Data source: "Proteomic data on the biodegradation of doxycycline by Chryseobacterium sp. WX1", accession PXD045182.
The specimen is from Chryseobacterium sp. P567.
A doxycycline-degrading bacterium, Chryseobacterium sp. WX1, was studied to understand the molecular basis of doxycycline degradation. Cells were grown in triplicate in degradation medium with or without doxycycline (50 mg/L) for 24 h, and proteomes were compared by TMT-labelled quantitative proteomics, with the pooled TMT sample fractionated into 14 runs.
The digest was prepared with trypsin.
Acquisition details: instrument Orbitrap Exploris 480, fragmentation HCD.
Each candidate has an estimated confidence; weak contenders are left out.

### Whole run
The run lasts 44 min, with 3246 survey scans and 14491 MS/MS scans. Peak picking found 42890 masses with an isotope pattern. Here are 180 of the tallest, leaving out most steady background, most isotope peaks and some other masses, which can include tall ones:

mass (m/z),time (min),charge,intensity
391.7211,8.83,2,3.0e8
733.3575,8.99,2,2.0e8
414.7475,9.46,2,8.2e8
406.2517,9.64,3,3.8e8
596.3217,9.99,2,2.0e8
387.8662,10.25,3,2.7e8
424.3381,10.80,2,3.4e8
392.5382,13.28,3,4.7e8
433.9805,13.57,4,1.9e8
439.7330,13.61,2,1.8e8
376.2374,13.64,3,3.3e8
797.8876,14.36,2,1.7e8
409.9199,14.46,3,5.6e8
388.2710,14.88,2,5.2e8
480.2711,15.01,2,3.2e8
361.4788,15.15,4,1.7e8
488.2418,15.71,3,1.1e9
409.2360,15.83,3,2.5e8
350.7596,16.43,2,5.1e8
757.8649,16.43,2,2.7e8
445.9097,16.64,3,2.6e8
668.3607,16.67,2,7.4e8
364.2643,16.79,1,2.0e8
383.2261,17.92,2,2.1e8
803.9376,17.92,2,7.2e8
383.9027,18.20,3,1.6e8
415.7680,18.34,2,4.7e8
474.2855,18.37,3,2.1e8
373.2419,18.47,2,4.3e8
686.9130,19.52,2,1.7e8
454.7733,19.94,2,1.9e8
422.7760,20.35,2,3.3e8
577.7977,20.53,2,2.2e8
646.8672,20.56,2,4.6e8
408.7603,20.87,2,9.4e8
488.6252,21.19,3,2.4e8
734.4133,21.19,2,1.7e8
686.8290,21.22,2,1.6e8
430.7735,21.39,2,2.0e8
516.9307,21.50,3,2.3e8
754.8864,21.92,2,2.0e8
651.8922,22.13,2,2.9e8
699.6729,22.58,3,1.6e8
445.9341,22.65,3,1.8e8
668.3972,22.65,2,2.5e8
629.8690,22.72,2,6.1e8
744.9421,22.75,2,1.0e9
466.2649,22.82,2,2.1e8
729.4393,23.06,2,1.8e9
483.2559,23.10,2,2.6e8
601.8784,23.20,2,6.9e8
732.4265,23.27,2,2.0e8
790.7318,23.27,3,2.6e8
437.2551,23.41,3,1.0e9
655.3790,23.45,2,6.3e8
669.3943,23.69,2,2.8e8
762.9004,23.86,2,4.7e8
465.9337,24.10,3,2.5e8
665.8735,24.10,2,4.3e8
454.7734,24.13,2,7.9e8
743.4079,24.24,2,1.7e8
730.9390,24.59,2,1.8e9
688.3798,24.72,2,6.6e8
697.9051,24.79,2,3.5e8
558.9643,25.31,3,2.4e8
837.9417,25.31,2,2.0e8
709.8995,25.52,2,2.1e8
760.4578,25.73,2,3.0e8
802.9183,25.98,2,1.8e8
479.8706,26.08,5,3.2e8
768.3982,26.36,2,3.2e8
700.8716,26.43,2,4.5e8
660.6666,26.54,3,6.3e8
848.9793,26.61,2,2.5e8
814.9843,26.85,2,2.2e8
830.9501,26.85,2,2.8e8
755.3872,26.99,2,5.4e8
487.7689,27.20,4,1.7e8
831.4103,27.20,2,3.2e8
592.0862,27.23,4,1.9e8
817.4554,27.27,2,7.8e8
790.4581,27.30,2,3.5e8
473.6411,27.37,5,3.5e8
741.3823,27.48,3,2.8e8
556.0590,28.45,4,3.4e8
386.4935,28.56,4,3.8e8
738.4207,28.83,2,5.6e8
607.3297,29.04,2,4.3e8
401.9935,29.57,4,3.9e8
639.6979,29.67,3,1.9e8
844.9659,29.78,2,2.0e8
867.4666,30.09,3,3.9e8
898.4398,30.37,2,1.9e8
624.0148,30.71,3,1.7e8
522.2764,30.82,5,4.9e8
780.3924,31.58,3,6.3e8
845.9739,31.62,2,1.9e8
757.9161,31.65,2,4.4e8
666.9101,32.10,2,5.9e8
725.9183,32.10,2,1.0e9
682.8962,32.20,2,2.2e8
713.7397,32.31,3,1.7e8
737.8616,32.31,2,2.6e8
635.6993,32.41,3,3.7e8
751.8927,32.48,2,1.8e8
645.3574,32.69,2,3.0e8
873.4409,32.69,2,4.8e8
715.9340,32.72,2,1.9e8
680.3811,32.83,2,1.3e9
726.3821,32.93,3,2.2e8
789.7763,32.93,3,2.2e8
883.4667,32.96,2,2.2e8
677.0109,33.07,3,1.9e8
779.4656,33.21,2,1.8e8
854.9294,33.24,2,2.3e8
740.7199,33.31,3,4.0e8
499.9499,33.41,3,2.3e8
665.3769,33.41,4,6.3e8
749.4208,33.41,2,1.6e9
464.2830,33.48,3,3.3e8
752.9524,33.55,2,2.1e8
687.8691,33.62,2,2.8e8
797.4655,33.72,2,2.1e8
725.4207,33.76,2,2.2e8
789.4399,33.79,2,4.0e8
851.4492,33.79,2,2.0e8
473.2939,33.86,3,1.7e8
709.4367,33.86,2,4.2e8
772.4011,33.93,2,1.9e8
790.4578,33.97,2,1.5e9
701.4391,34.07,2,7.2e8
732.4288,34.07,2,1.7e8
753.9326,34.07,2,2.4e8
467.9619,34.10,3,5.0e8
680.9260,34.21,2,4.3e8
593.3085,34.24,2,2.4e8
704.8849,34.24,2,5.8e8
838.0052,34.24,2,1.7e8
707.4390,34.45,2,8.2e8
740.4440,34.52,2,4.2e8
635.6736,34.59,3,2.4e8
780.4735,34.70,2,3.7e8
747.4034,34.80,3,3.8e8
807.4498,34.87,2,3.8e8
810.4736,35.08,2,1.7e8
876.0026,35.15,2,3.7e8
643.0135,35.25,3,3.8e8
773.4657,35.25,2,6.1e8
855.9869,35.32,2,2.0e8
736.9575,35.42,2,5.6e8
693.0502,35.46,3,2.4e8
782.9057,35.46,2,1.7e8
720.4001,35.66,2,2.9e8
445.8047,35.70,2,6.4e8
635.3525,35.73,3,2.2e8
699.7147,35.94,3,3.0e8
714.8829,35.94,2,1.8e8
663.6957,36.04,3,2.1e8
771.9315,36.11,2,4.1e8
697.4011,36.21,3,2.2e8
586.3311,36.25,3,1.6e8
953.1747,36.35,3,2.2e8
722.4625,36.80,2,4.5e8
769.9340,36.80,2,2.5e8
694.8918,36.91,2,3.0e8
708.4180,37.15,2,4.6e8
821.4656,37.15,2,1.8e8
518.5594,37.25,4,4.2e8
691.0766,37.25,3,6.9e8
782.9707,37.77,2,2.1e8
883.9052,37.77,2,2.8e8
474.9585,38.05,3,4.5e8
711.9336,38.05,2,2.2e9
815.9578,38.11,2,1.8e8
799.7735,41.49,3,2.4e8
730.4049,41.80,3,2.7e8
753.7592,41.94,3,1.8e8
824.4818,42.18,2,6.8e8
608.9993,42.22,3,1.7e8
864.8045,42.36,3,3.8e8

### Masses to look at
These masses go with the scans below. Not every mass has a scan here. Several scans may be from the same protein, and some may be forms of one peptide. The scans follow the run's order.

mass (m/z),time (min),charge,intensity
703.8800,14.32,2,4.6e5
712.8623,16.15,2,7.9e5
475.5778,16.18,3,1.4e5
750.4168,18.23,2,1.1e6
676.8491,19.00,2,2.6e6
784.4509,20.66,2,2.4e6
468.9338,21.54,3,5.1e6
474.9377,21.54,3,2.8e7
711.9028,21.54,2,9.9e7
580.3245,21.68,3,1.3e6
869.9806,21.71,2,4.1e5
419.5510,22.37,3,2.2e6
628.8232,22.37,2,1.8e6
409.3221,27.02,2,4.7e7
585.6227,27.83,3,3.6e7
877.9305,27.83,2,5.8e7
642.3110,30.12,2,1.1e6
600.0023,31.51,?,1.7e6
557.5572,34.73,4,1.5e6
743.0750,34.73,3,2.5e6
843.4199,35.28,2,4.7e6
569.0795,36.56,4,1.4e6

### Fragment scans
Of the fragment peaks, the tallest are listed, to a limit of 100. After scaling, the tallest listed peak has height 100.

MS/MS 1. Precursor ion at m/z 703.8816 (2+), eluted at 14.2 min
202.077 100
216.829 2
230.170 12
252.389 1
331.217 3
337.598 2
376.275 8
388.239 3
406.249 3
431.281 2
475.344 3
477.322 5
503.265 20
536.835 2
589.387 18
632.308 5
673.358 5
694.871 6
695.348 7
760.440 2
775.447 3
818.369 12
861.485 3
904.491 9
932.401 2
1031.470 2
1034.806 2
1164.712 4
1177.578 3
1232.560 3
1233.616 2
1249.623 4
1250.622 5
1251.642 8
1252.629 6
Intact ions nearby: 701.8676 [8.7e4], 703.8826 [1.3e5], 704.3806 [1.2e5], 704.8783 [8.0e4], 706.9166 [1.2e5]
Ion assignments: whole tag = 230.170 | b1 = 331.217 | y1 = 376.275 | b2 = 388.239 | y2 = 475.344 | b3 = 503.265 | y3 = 589.387 | b4 = 632.308 | prec-H2O^2+ = 694.871 | y5 = 775.447 | b6 = 818.369 | y6 = 904.491 | b8 = 1031.470
Best candidate: (tmt)-TGN(deam)EAN(deam)NVK(tmt), very strong, 99%
From: DUF937 domain-containing protein (EU348_08315, A0A411DLC9, Chryseobacterium indologenes)

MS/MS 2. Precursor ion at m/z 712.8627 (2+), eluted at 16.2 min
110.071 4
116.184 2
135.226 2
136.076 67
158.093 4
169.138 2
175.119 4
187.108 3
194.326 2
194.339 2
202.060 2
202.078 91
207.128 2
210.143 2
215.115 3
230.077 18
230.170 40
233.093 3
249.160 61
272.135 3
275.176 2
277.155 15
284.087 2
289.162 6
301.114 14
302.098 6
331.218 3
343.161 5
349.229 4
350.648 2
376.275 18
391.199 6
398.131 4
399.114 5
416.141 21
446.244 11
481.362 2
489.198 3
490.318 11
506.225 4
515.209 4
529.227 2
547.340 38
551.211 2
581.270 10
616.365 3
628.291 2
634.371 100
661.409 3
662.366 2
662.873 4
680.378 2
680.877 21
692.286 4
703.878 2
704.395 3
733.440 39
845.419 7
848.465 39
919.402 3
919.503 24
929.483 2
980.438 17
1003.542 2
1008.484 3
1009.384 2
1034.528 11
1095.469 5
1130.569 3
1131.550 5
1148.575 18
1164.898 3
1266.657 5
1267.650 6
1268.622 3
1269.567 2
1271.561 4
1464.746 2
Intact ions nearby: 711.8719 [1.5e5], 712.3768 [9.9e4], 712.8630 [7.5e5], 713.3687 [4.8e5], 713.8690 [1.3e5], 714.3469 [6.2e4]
Ion assignments: imm(Y) = 136.076 | VS internal = 187.108 | ND internal = 230.077 | whole tag = 230.170 | a2 = 249.160 | b2 = 277.155 | NDA internal = 301.114 | DAD internal = 302.098 | IND internal = 343.161 | y1 = 376.275 | b3 = 391.199 | NDAD internal = 416.141 | b4-NH3 = 489.198 | y2 = 490.318 | b4 = 506.225 | y3 = 547.340 | y4-H2O = 616.365 | y4 = 634.371 | b6 = 692.286 | y5 = 733.440 | y6 = 848.465 | y7 = 919.503 | y8 = 1034.528 | y9-H2O = 1130.569 | y9-NH3 = 1131.550 | y9 = 1148.575
Best candidate: YINDADVSGNK(tmt), strong, 95%
From: ABC transporter permease (EU348_05150, A0A411DJR0, Chryseobacterium indologenes)

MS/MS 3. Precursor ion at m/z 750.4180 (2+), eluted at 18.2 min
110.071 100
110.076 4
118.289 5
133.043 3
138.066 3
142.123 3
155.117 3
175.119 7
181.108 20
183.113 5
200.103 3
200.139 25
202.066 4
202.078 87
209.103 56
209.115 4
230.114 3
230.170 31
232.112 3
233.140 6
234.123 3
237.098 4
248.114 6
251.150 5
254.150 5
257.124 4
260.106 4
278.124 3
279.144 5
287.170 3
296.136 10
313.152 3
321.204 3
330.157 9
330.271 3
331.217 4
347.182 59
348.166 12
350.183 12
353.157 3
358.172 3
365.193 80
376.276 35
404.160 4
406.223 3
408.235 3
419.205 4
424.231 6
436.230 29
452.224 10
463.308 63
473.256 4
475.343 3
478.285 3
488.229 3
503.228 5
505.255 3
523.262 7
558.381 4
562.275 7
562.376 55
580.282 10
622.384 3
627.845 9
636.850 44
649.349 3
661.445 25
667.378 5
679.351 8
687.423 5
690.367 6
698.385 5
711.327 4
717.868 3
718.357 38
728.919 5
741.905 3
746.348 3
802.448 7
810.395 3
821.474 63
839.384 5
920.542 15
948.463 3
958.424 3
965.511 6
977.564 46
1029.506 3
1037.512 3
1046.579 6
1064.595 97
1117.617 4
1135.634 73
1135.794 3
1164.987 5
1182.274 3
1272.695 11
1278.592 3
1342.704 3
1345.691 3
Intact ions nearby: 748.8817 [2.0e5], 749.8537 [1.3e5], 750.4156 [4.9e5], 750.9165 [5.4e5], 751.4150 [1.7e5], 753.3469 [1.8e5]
Ion assignments: imm(H) = 110.071 | imm(C(cam)) = 133.043 | HA-CO internal = 181.108 | a2 = 200.139 | HA internal = 209.103 | whole tag = 230.170 | VC(cam)-CO internal = 232.112 | IH internal = 251.150 | VC(cam) internal = 260.106 | HAS-H2O internal = 278.124 | HAS internal = 296.136 | b3-H2O = 347.182 | b3-NH3 = 348.166 | HASG internal = 353.157 | b3 = 365.193 | y1 = 376.276 | SGVC(cam) internal = 404.160 | a4 = 408.235 | b4-NH3 = 419.205 | b4 = 436.230 | y2 = 463.308 | b5-H2O = 505.255 | b5 = 523.262 | b6-H2O = 562.275 | y3 = 562.376 | b6 = 580.282 | y10-H2O^2+ = 627.845 | y10^2+ = 636.850 | y4 = 661.445 | b7 = 679.351 | prec-NH3^2+ = 741.905 | y5 = 821.474 | b8 = 839.384 | y6 = 920.542 | y7 = 977.564 | b10 = 1037.512 | y8-H2O = 1046.579 | y8 = 1064.595 | y9-H2O = 1117.617 | y9 = 1135.634 | y10 = 1272.695
Best candidate: NIHASGVC(cam)VVSK(tmt), strong, 90%
From: Gfo/Idh/MocA family oxidoreductase (EU348_10305, A0A411DMG7, Chryseobacterium indologenes)

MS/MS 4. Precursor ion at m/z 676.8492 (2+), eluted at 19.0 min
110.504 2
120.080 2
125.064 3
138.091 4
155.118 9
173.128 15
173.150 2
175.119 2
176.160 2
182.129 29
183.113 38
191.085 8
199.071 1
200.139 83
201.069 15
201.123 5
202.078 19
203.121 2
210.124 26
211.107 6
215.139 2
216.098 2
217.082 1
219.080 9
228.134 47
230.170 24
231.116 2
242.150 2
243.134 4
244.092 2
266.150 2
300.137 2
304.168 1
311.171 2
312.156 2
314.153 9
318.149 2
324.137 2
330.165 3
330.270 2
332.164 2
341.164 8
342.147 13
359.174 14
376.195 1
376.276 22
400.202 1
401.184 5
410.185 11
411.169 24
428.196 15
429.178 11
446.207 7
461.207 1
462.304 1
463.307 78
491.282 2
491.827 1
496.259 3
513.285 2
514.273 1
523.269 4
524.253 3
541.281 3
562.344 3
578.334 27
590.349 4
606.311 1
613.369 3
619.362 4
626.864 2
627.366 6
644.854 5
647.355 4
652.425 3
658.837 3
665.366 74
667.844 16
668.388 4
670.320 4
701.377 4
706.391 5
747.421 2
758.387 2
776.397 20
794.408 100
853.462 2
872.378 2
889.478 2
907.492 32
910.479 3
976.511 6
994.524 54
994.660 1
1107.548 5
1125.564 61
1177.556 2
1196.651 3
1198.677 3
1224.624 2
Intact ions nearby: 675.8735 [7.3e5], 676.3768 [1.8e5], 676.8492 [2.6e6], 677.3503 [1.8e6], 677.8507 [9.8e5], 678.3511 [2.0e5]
Ion assignments: SI-CO internal = 173.128 | SI-H2O internal = 183.113 | MS-CO internal = 191.085 | ES-H2O internal = 199.071 | a2 = 200.139 | MS-H2O internal = 201.069 | SI internal = 201.123 | VM-CO internal = 203.121 | b2-H2O = 210.124 | b2-NH3 = 211.107 | IE-CO internal = 215.139 | ES internal = 217.082 | MS internal = 219.080 | b2 = 228.134 | whole tag = 230.170 | VM internal = 231.116 | IE internal = 243.134 | VMS-H2O internal = 300.137 | SIE-H2O internal = 312.156 | MSI-H2O internal = 314.153 | VMS internal = 318.149 | SIE internal = 330.165 | MSI internal = 332.164 | b3-H2O = 341.164 | b3-NH3 = 342.147 | b3 = 359.174 | y1 = 376.276 | b4-H2O = 428.196 | b4-NH3 = 429.178 | b4 = 446.207 | MSIE internal = 461.207 | y2 = 463.307 | b5-H2O = 541.281 | y3 = 578.334 | y4-H2O = 647.355 | y4 = 665.366 | prec-H2O^2+ = 667.844 | b6-H2O = 670.320 | y5-H2O = 776.397 | y5 = 794.408 | b8-H2O = 872.378 | y6-H2O = 889.478 | y6 = 907.492 | y7-H2O = 976.511 | y7 = 994.524 | y8-H2O = 1107.548 | y8 = 1125.564 | y9 = 1224.624
Best candidate: QVMSIESDSK(tmt), very strong, 99%
From: Tryptophan--tRNA ligase (trpS, A0A411DNV6, Chryseobacterium indologenes)

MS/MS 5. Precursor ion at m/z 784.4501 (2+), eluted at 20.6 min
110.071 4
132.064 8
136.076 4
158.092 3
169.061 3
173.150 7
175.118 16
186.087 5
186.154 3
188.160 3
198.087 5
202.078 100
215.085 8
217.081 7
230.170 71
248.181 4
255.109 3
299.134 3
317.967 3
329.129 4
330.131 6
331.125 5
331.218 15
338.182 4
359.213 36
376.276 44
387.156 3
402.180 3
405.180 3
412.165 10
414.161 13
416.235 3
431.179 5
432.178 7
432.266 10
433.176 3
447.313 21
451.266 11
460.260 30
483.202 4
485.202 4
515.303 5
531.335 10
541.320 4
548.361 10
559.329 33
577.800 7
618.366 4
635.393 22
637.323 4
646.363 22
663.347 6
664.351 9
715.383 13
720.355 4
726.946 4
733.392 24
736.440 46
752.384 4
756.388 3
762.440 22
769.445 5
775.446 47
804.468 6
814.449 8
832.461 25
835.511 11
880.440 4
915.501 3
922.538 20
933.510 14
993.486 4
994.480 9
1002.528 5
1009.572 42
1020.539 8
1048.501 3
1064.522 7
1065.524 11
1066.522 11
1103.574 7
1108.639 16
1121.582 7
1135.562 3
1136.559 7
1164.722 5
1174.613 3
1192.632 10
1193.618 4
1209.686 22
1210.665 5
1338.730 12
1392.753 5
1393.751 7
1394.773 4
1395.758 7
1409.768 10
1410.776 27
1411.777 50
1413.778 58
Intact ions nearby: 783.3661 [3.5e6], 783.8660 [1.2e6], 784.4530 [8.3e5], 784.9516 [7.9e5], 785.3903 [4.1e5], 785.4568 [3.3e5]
Ion assignments: whole tag = 230.170 | a1 = 331.218 | b1 = 359.213 | y1 = 376.276 | a2 = 432.266 | y2 = 447.313 | b2 = 460.260 | a3 = 531.335 | b3-H2O = 541.320 | y3 = 548.361 | b3 = 559.329 | y4-NH3 = 618.366 | y4 = 635.393 | b4 = 646.363 | b5-H2O = 715.383 | b5 = 733.392 | y5 = 736.440 | prec-H2O^2+ = 775.446 | a6 = 804.468 | b6-H2O = 814.449 | b6 = 832.461 | y6 = 835.511 | b7-H2O = 915.501 | y7 = 922.538 | b7 = 933.510 | b8-H2O = 1002.528 | y8 = 1009.572 | b8 = 1020.539 | b9-H2O = 1103.574 | y9 = 1108.639 | b9 = 1121.582 | b10-H2O = 1174.613 | b10 = 1192.632 | y10 = 1209.686
Best candidate: (tmt)-ETVSSVTSTAK(tmt), very strong, 99%
From: DUF937 domain-containing protein (EU348_08315, A0A411DLC9, Chryseobacterium indologenes)

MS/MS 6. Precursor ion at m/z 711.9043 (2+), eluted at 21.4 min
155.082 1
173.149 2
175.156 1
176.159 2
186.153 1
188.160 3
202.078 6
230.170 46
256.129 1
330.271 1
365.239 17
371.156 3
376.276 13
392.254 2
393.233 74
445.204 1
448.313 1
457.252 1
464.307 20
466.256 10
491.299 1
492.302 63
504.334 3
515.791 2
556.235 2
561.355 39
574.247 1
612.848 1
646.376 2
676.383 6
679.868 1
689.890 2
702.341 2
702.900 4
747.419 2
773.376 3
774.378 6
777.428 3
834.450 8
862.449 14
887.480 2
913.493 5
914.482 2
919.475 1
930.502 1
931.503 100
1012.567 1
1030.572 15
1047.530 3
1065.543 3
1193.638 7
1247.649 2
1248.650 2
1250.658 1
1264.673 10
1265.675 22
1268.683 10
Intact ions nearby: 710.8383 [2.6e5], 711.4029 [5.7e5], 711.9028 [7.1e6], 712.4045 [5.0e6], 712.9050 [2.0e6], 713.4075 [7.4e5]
Ion assignments: PG internal = 155.082 | whole tag = 230.170 | PGT internal = 256.129 | a1 = 365.239 | PGTD internal = 371.156 | y1 = 376.276 | b1 = 393.233 | y7-H2O^2+ = 457.252 | a2 = 464.307 | y7^2+ = 466.256 | b2 = 492.302 | y2 = 504.334 | y8^2+ = 515.791 | PGTDGQ internal = 556.235 | y3 = 561.355 | b4 = 646.376 | y4 = 676.383 | prec-H2O^2+ = 702.900 | b5 = 747.419 | y5 = 777.428 | y6 = 834.450 | b6 = 862.449 | y7-H2O = 913.493 | y7-NH3 = 914.482 | b7 = 919.475 | y7 = 931.503 | y8-H2O = 1012.567 | y8 = 1030.572 | b8 = 1047.530
Best candidate: (tmt)-YVPGTDGQK(tmt), very strong, 99%
From: Tryptophan--tRNA ligase (trpS, A0A411DNV6, Chryseobacterium indologenes)

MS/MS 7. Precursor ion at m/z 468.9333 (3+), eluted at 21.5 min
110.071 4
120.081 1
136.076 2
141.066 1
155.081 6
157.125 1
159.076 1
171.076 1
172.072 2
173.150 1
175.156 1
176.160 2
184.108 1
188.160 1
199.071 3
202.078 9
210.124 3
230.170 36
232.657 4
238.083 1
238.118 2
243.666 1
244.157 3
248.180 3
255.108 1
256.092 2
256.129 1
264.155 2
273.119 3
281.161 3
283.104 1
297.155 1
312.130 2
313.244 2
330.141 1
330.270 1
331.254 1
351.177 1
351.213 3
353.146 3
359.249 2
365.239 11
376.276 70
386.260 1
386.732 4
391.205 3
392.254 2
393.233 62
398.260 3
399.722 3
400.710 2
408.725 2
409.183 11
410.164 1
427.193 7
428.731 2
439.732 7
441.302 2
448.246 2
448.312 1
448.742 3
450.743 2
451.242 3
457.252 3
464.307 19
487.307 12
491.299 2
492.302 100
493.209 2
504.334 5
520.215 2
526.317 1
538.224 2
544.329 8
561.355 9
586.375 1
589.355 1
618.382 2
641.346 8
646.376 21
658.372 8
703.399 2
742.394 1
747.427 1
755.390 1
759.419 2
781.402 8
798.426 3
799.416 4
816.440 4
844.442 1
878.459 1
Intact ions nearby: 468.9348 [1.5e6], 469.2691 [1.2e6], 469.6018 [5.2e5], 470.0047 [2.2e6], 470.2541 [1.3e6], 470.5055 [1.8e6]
Relative to scan 6, the neutral mass is about 18.02 Da lighter. The peaks in common include scan 6's b1, b2, b4, b5, y1, y2 and y3. Shifted by that mass, divided by the ion's charge: that scan's b6 to 844.442, y4 to 658.372, y5 to 759.419, y6 to 816.440, y7^2+ to 457.252.
Ion assignments: imm(Y) = 136.076 | GT-H2O internal = 141.066 | PG internal = 155.081 | GT internal = 159.076 | TD(-h2o)-CO internal = 171.076 | TD(-h2o) internal = 199.071 | whole tag = 230.170 | GTD(-h2o)-H2O internal = 238.083 | PGT-H2O internal = 238.118 | y2-NH3^2+ = 244.157 | GTD(-h2o) internal = 256.092 | PGT internal = 256.129 | D(-h2o)GQ internal = 283.104 | PGTD(-h2o) internal = 353.146 | y1-NH3 = 359.249 | a1 = 365.239 | y1 = 376.276 | b1 = 393.233 | y6-H2O^2+ = 399.722 | y6^2+ = 408.725 | PGTD(-h2o)G internal = 410.164 | y7-H2O^2+ = 448.246 | y7-NH3^2+ = 448.742 | y7^2+ = 457.252 | a2 = 464.307 | y2-NH3 = 487.307 | b2 = 492.302 | y2 = 504.334 | PGTD(-h2o)GQ internal = 538.224 | y3-NH3 = 544.329 | y3 = 561.355 | b3 = 589.355 | a4 = 618.382 | y4-NH3 = 641.346 | b4 = 646.376 | y4 = 658.372 | y5-NH3 = 742.394 | b5 = 747.427 | y5 = 759.419 | y6-H2O = 798.426 | y6-NH3 = 799.416 | y6 = 816.440 | b6 = 844.442
Best candidate: (tmt)-YVPGTD(-h2o)GQK(tmt), strong, 85%
From: Tryptophan--tRNA ligase (trpS, A0A411DNV6, Chryseobacterium indologenes)

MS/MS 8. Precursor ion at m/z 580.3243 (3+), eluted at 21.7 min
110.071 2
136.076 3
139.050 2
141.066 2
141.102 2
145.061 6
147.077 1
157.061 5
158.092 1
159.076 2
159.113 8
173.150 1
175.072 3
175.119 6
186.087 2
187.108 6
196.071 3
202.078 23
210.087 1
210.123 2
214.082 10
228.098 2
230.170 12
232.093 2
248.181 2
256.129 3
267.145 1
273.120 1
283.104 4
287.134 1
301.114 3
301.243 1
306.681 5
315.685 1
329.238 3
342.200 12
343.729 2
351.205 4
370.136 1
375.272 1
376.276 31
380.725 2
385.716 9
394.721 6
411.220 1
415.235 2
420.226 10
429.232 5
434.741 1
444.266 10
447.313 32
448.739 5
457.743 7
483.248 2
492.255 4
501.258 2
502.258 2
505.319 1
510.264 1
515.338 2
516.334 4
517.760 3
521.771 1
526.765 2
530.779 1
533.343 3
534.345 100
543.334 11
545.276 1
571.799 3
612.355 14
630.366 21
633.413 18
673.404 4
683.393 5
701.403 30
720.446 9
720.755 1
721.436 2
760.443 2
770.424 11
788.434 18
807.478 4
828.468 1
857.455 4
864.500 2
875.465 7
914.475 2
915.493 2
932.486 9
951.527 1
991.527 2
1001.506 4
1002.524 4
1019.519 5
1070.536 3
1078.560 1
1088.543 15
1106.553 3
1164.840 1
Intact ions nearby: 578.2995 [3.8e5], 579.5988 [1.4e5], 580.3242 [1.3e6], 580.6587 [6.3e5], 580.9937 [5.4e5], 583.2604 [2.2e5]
Ion assignments: SA-H2O internal = 141.066 | SG internal = 145.061 | SS-CO internal = 147.077 | SS-H2O internal = 157.061 | SA internal = 159.076 | VS-CO internal = 159.113 | SS internal = 175.072 | VS internal = 187.108 | SSG-H2O internal = 214.082 | whole tag = 230.170 | SSG internal = 232.093 | a1 = 301.243 | b1 = 329.238 | y1 = 376.276 | b2 = 444.266 | y2 = 447.313 | a3 = 515.338 | y3-H2O = 516.334 | y3 = 534.345 | b3 = 543.334 | b4-H2O = 612.355 | b4 = 630.366 | y4 = 633.413 | a5 = 673.404 | b5-H2O = 683.393 | b5 = 701.403 | y5 = 720.446 | a6 = 760.443 | b6-H2O = 770.424 | b6 = 788.434 | y6 = 807.478 | b7-H2O = 857.455 | y7 = 864.500 | b7 = 875.465 | b8-H2O = 914.475 | b8 = 932.486 | y8 = 951.527 | a9 = 991.527 | b9-H2O = 1001.506 | b9 = 1019.519 | a10 = 1078.560 | b10-H2O = 1088.543 | b10 = 1106.553
Best candidate: (tmt)-VDVSASSGSSVSAK(tmt), very strong, 99%
From: DUF2807 domain-containing protein (EU348_13955, A0A411DPE8, Chryseobacterium indologenes)

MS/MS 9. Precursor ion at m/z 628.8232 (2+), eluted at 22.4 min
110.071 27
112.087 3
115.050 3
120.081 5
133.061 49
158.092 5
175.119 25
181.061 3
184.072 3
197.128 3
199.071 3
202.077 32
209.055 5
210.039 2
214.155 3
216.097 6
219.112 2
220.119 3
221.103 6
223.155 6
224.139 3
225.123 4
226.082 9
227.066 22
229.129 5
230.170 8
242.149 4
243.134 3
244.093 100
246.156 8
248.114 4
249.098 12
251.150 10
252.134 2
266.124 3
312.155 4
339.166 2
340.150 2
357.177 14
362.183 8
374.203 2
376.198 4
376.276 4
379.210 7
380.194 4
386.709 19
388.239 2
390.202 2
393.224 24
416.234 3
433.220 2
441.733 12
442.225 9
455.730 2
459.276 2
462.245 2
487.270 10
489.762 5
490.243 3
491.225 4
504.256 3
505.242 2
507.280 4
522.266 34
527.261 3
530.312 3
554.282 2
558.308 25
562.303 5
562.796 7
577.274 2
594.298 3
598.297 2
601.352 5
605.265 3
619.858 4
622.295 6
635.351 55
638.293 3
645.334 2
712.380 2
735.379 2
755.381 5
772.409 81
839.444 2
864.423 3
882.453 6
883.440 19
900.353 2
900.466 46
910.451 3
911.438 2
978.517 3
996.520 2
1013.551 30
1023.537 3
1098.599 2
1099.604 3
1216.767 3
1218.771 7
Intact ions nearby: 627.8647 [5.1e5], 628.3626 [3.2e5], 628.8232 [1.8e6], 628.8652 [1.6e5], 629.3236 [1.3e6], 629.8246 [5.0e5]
Ion assignments: imm(H) = 110.071 | imm(R-NH3) = 112.087 | imm(F) = 120.081 | y1-NH3 = 158.092 | y1 = 175.119 | QL-CO internal = 214.155 | a2 = 216.097 | FA internal = 219.112 | HL-CO internal = 223.155 | LE-H2O internal = 225.123 | b2-H2O = 226.082 | b2-NH3 = 227.066 | y2-NH3 = 229.129 | QL internal = 242.149 | LE internal = 243.134 | b2 = 244.093 | y2 = 246.156 | HL internal = 251.150 | QH internal = 266.124 | b3-H2O = 339.166 | b3-NH3 = 340.150 | b3 = 357.177 | HLE-H2O internal = 362.183 | y3-NH3 = 376.198 | LQH internal = 379.210 | HLE internal = 380.194 | y6^2+ = 386.709 | LEF internal = 390.202 | y3 = 393.224 | y7-H2O^2+ = 441.733 | y7-NH3^2+ = 442.225 | y4-H2O = 504.256 | y4-NH3 = 505.242 | y8^2+ = 507.280 | y4 = 522.266 | HLEF internal = 527.261 | y9-H2O^2+ = 562.303 | y9-NH3^2+ = 562.796 | a5 = 594.298 | b5-NH3 = 605.265 | b5 = 622.295 | y5 = 635.351 | b6 = 735.379 | y6-NH3 = 755.381 | y6 = 772.409 | b7 = 864.423 | y7-H2O = 882.453 | y7-NH3 = 883.440 | y7 = 900.466 | y8-NH3 = 996.520 | y8 = 1013.551
Best candidate: DQLQHLEFAR, very strong, 99%
From: Tryptophan--tRNA ligase (trpS, A0A411DNV6, Chryseobacterium indologenes)

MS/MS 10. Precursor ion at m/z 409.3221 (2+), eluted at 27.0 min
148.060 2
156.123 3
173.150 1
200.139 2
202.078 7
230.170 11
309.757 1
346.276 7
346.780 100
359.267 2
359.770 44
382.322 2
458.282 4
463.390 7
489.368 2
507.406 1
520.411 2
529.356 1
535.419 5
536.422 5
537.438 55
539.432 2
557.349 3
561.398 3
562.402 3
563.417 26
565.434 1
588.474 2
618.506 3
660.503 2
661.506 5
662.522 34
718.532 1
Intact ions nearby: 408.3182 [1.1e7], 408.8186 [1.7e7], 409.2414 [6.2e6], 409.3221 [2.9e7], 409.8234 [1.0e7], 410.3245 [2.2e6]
Ion assignments: no ion series assigned
Best candidate: unidentified

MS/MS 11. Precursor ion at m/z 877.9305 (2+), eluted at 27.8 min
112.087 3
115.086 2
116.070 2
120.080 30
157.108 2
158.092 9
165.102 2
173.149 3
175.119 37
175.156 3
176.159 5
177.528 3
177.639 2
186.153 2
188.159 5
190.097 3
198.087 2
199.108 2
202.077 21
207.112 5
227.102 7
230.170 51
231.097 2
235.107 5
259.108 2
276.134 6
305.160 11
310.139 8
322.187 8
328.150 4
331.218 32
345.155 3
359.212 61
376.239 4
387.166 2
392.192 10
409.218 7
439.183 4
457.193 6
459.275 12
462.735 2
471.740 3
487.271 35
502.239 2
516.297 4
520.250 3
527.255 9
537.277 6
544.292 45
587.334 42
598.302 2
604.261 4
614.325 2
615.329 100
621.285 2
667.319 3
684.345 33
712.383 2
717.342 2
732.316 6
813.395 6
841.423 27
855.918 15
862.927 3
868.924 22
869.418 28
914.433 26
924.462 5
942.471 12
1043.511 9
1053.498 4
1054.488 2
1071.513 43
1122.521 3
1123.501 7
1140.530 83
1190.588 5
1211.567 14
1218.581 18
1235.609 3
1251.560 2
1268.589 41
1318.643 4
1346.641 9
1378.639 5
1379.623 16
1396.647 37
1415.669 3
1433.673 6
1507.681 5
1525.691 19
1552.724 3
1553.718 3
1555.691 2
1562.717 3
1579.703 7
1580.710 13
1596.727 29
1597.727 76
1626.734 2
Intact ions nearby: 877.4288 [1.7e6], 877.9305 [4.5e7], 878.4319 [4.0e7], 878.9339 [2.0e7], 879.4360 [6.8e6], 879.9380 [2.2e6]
Ion assignments: imm(R-NH3) = 112.087 | imm(F) = 120.080 | y1-H2O = 157.108 | y1-NH3 = 158.092 | y1 = 175.119 | PE-CO internal = 199.108 | SF-CO internal = 207.112 | PE internal = 227.102 | whole tag = 230.170 | ET internal = 231.097 | SF internal = 235.107 | FQ internal = 276.134 | y2-NH3 = 305.160 | PET-H2O internal = 310.139 | y2 = 322.187 | PET internal = 328.150 | a1 = 331.218 | b1 = 359.212 | y3-NH3 = 392.192 | y3 = 409.218 | PETE internal = 457.193 | a2 = 459.275 | b2 = 487.271 | a3 = 516.297 | y4-NH3 = 520.250 | y4 = 537.277 | b3 = 544.292 | a4 = 587.334 | b4-NH3 = 598.302 | PETEF internal = 604.261 | b4 = 615.329 | y5-NH3 = 667.319 | y5 = 684.345 | b5 = 712.383 | PETEFQ internal = 732.316 | y6 = 813.395 | b6 = 841.423 | prec-H2O^2+ = 868.924 | prec-NH3^2+ = 869.418 | y7 = 914.433 | b7-H2O = 924.462 | b7 = 942.471 | b8-H2O = 1053.498 | b8-NH3 = 1054.488 | b8 = 1071.513 | y9-H2O = 1122.521 | y9-NH3 = 1123.501 | y9 = 1140.530 | a9 = 1190.588 | y10 = 1211.567 | b9 = 1218.581 | y11-NH3 = 1251.560 | y11 = 1268.589 | a10 = 1318.643 | b10 = 1346.641 | y12-H2O = 1378.639 | y12-NH3 = 1379.623 | y12 = 1396.647 | b11-H2O = 1415.669 | b11 = 1433.673 | b12-H2O = 1562.717
Best candidate: (tmt)-EQGAPETEFQSFR, very strong, 99%
From: DUF2723 domain-containing protein (EU348_11280, A0A411DN68, Chryseobacterium indologenes)

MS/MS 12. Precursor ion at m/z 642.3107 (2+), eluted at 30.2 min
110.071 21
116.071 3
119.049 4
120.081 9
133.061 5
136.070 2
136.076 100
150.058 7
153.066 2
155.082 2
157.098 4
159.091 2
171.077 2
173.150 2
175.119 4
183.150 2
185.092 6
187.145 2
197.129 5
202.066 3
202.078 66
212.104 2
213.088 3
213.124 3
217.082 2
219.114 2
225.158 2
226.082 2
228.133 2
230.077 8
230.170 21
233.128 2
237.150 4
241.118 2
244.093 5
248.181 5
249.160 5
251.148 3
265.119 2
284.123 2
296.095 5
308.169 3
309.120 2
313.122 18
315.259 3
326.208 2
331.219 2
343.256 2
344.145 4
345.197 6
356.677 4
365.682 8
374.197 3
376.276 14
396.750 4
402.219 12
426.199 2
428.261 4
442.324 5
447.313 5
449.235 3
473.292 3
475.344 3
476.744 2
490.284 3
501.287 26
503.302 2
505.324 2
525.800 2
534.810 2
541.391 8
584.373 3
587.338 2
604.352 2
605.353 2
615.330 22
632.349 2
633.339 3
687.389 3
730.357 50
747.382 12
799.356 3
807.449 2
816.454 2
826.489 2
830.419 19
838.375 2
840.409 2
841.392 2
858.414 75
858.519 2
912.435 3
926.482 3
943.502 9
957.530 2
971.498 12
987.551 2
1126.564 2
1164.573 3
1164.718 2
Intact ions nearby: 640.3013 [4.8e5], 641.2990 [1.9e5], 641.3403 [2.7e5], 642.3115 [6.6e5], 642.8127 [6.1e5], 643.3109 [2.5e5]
Ion assignments: imm(Y) = 136.076 | y1 = 150.058 | GV internal = 157.098 | ND internal = 230.077 | whole tag = 230.170 | DQ internal = 244.093 | y2 = 313.122 | b1 = 345.197 | b2 = 402.219 | a3 = 473.292 | b3 = 501.287 | a4 = 587.338 | b4 = 615.330 | b5 = 730.357 | a6 = 830.419 | b6-H2O = 840.409 | b6-NH3 = 841.392 | b6 = 858.414 | a7 = 943.502 | b7 = 971.498
Best candidate: (tmt)-DGVNDQIYM, very strong, 99%
From: DUF2723 domain-containing protein (EU348_11280, A0A411DN68, Chryseobacterium indologenes)

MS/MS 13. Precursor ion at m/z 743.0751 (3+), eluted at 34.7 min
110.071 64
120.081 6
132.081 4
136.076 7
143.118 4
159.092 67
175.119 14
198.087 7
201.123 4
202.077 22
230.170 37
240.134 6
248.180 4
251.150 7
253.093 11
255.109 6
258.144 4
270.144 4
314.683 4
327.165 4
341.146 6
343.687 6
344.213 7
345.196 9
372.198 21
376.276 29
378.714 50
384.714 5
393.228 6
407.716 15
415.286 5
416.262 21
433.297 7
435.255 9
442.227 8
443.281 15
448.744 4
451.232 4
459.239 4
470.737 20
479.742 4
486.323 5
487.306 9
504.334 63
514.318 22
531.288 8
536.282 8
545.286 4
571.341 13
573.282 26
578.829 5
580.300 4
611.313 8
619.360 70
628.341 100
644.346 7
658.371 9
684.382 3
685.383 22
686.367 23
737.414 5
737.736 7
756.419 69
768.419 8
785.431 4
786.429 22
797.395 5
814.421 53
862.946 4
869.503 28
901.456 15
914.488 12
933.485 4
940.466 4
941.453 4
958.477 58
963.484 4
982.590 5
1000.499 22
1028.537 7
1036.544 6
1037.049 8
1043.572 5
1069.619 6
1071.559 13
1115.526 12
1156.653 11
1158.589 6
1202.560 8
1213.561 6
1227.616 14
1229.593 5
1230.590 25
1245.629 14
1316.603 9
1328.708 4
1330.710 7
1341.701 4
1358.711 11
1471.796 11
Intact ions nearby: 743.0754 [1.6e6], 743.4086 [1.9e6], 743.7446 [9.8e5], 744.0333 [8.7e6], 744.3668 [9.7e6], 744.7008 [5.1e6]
Ion assignments: imm(H) = 110.071 | IS internal = 201.123 | whole tag = 230.170 | SGI-H2O internal = 240.134 | LH internal = 251.150 | HD internal = 253.093 | SGI internal = 258.144 | b1 = 345.196 | y1 = 376.276 | y4^2+ = 378.714 | y5^2+ = 435.255 | b2 = 459.239 | y2-H2O = 486.323 | y2-NH3 = 487.306 | y2 = 504.334 | a3 = 545.286 | b3 = 573.282 | y8^2+ = 578.829 | y3 = 619.360 | y16^3+ = 628.341 | a4 = 658.371 | b4 = 686.367 | y4 = 756.419 | a6 = 786.429 | b6-NH3 = 797.395 | b6 = 814.421 | y5 = 869.503 | b7 = 901.456 | b8-H2O = 940.466 | b8-NH3 = 941.453 | b8 = 958.477 | y6 = 982.590 | a9 = 1043.572 | y7 = 1069.619 | b9 = 1071.559 | y8 = 1156.653 | b10 = 1158.589 | b11-H2O = 1227.616 | b11 = 1245.629 | a12 = 1330.710 | b12 = 1358.711 | b13 = 1471.796
Best candidate: (tmt)-DNNLGASGISSLLHDQK(tmt), very strong, 99%
From: DUF937 domain-containing protein (EU348_08315, A0A411DLC9, Chryseobacterium indologenes)

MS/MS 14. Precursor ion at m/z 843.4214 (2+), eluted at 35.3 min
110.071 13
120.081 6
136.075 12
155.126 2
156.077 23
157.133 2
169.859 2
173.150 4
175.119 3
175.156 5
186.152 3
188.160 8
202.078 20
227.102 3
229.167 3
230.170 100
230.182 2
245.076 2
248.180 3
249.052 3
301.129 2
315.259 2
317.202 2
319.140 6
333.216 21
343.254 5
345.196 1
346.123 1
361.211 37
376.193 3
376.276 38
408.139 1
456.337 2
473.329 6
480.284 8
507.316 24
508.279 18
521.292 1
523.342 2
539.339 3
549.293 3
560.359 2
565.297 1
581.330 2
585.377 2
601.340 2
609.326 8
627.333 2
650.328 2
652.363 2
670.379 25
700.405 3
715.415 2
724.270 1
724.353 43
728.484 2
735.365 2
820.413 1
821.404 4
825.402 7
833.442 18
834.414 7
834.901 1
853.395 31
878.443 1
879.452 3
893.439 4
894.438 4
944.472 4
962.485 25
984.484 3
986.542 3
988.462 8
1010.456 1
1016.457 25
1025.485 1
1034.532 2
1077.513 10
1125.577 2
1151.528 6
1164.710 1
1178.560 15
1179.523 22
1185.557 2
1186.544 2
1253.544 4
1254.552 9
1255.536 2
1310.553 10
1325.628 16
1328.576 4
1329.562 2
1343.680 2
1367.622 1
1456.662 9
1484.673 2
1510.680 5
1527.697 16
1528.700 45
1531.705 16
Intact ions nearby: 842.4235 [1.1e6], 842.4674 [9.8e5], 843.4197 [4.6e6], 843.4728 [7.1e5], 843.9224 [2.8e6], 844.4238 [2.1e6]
Ion assignments: imm(F) = 120.081 | imm(Y) = 136.075 | whole tag = 230.170 | DE internal = 245.076 | a1 = 333.216 | TDE internal = 346.123 | b1 = 361.211 | y1 = 376.276 | DEY internal = 408.139 | a2 = 480.284 | y2 = 507.316 | b2 = 508.279 | a3 = 581.330 | b3 = 609.326 | y3 = 670.379 | b4 = 724.353 | a5 = 825.402 | y4 = 833.442 | prec-H2O^2+ = 834.414 | prec-NH3^2+ = 834.901 | b5 = 853.395 | y5-H2O = 944.472 | y5 = 962.485 | a6 = 988.462 | b6 = 1016.457 | y6 = 1077.513 | a7 = 1151.528 | y7 = 1178.560 | b7 = 1179.523 | b8 = 1310.553 | y8 = 1325.628
Best candidate: (tmt)-MFTDEYYMK(tmt), very strong, 99%
From: tRNA-specific adenosine deaminase (tadA, A0A0N0ZV32, Chryseobacterium indologenes)

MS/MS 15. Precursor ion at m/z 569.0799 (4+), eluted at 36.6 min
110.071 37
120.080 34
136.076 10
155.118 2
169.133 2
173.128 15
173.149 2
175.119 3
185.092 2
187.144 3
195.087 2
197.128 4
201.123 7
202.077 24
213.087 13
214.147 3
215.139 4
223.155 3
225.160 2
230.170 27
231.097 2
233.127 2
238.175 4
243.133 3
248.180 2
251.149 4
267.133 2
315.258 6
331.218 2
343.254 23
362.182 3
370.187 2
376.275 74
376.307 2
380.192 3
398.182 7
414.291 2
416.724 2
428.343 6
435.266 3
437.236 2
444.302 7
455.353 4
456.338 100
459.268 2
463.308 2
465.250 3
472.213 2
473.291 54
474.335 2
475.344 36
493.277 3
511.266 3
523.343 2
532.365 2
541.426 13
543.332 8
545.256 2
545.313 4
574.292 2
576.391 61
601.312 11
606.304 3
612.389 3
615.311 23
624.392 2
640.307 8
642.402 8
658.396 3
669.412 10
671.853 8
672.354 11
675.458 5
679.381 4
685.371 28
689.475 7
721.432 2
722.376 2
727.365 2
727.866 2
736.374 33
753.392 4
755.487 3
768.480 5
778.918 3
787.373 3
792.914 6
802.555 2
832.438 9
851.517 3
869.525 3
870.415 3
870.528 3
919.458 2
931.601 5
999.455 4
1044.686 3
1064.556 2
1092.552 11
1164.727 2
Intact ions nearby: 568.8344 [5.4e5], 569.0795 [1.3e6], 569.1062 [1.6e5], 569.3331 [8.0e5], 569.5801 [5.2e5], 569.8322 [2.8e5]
Ion assignments: imm(H) = 110.071 | imm(F) = 120.080 | imm(Y) = 136.076 | TV-CO internal = 173.128 | DP-CO internal = 185.092 | IT-CO internal = 187.144 | IT-H2O internal = 197.128 | TV internal = 201.123 | DP internal = 213.087 | IT internal = 215.139 | HI-CO internal = 223.155 | whole tag = 230.170 | y2^2+ = 238.175 | IE internal = 243.133 | HI internal = 251.149 | HIE-H2O internal = 362.182 | y1 = 376.275 | HIE internal = 380.192 | PYH internal = 398.182 | b5^2+ = 416.724 | b6^2+ = 465.250 | b2 = 473.291 | y2 = 475.344 | HIEI internal = 493.277 | PYHI internal = 511.266 | y3 = 576.391 | b8-H2O^2+ = 606.304 | b8^2+ = 615.311 | PYHIE internal = 640.307 | b9^2+ = 671.853 | b9^2+ 13C = 672.354 | b4 = 685.371 | y4 = 689.475 | y10^2+ = 721.432 | b10-H2O^2+ = 727.365 | b10-NH3^2+ = 727.866 | b10^2+ = 736.374 | PYHIEI internal = 753.392 | b11^2+ = 792.914 | y5 = 802.555 | b5 = 832.438 | y6 = 931.601 | y7 = 1044.686 | a7 = 1064.556 | b7 = 1092.552 | y8-NH3 = 1164.727
Best candidate: K(tmt)DPDFPYHIEIITVK(tmt), very strong, 98%
From: Uncharacterized protein (EU348_03280, A0A411DIZ5, Chryseobacterium indologenes)

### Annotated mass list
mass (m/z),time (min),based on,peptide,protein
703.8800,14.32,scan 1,(tmt)-TGN(deam)EAN(deam)NVK(tmt),DUF937 domain-containing protein (A0A411DLC9)
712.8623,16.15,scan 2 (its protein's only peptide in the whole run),YINDADVSGNK(tmt),ABC transporter permease (A0A411DJR0) (rests on one peptide)
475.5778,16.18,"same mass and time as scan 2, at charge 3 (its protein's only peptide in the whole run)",YINDADVSGNK(tmt),ABC transporter permease (A0A411DJR0) (rests on one peptide)
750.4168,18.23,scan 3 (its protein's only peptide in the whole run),NIHASGVC(cam)VVSK(tmt),Gfo/Idh/MocA family oxidoreductase (A0A411DMG7) (rests on one peptide)
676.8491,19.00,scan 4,QVMSIESDSK(tmt),trpS
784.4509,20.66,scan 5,(tmt)-ETVSSVTSTAK(tmt),DUF937 domain-containing protein (A0A411DLC9)
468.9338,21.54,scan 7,(tmt)-YVPGTD(-h2o)GQK(tmt),trpS
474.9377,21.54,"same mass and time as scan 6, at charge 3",(tmt)-YVPGTDGQK(tmt),trpS
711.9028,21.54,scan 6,(tmt)-YVPGTDGQK(tmt),trpS
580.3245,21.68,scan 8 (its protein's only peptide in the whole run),(tmt)-VDVSASSGSSVSAK(tmt),DUF2807 domain-containing protein (A0A411DPE8) (rests on one peptide)
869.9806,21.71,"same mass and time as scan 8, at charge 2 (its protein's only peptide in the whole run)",(tmt)-VDVSASSGSSVSAK(tmt),DUF2807 domain-containing protein (A0A411DPE8) (rests on one peptide)
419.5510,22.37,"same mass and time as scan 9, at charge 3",DQLQHLEFAR,trpS
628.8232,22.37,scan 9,DQLQHLEFAR,trpS
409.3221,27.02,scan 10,unlabelled,-
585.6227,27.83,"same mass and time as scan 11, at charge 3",(tmt)-EQGAPETEFQSFR,DUF2723 domain-containing protein (A0A411DN68)
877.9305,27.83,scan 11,(tmt)-EQGAPETEFQSFR,DUF2723 domain-containing protein (A0A411DN68)
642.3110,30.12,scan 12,(tmt)-DGVNDQIYM,DUF2723 domain-containing protein (A0A411DN68)
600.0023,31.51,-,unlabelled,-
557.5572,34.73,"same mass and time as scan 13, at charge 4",(tmt)-DNNLGASGISSLLHDQK(tmt),DUF937 domain-containing protein (A0A411DLC9)
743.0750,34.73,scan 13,(tmt)-DNNLGASGISSLLHDQK(tmt),DUF937 domain-containing protein (A0A411DLC9)
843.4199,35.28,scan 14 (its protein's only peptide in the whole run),(tmt)-MFTDEYYMK(tmt),tadA (rests on one peptide)
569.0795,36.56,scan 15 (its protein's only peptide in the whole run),K(tmt)DPDFPYHIEIITVK(tmt),Uncharacterized protein (A0A411DIZ5) (rests on one peptide)

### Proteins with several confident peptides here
- Scans 1, 5 and 13: 3 peptides of DUF937 domain-containing protein (EU348_08315, A0A411DLC9, Chryseobacterium indologenes). These scans cover residues 133-149, 178-188 and 379-387 of its 443 residues.
- Scans 4, 6, 7 and 9: 3 peptides of Tryptophan--tRNA ligase (trpS, A0A411DNV6, Chryseobacterium indologenes). These scans cover residues 148-157, 184-192 and 213-222 of its 322 residues.
- Scans 11 and 12: 2 peptides of DUF2723 domain-containing protein (EU348_11280, A0A411DN68, Chryseobacterium indologenes). These scans cover residues 749-757 and 772-784 of its 1161 residues.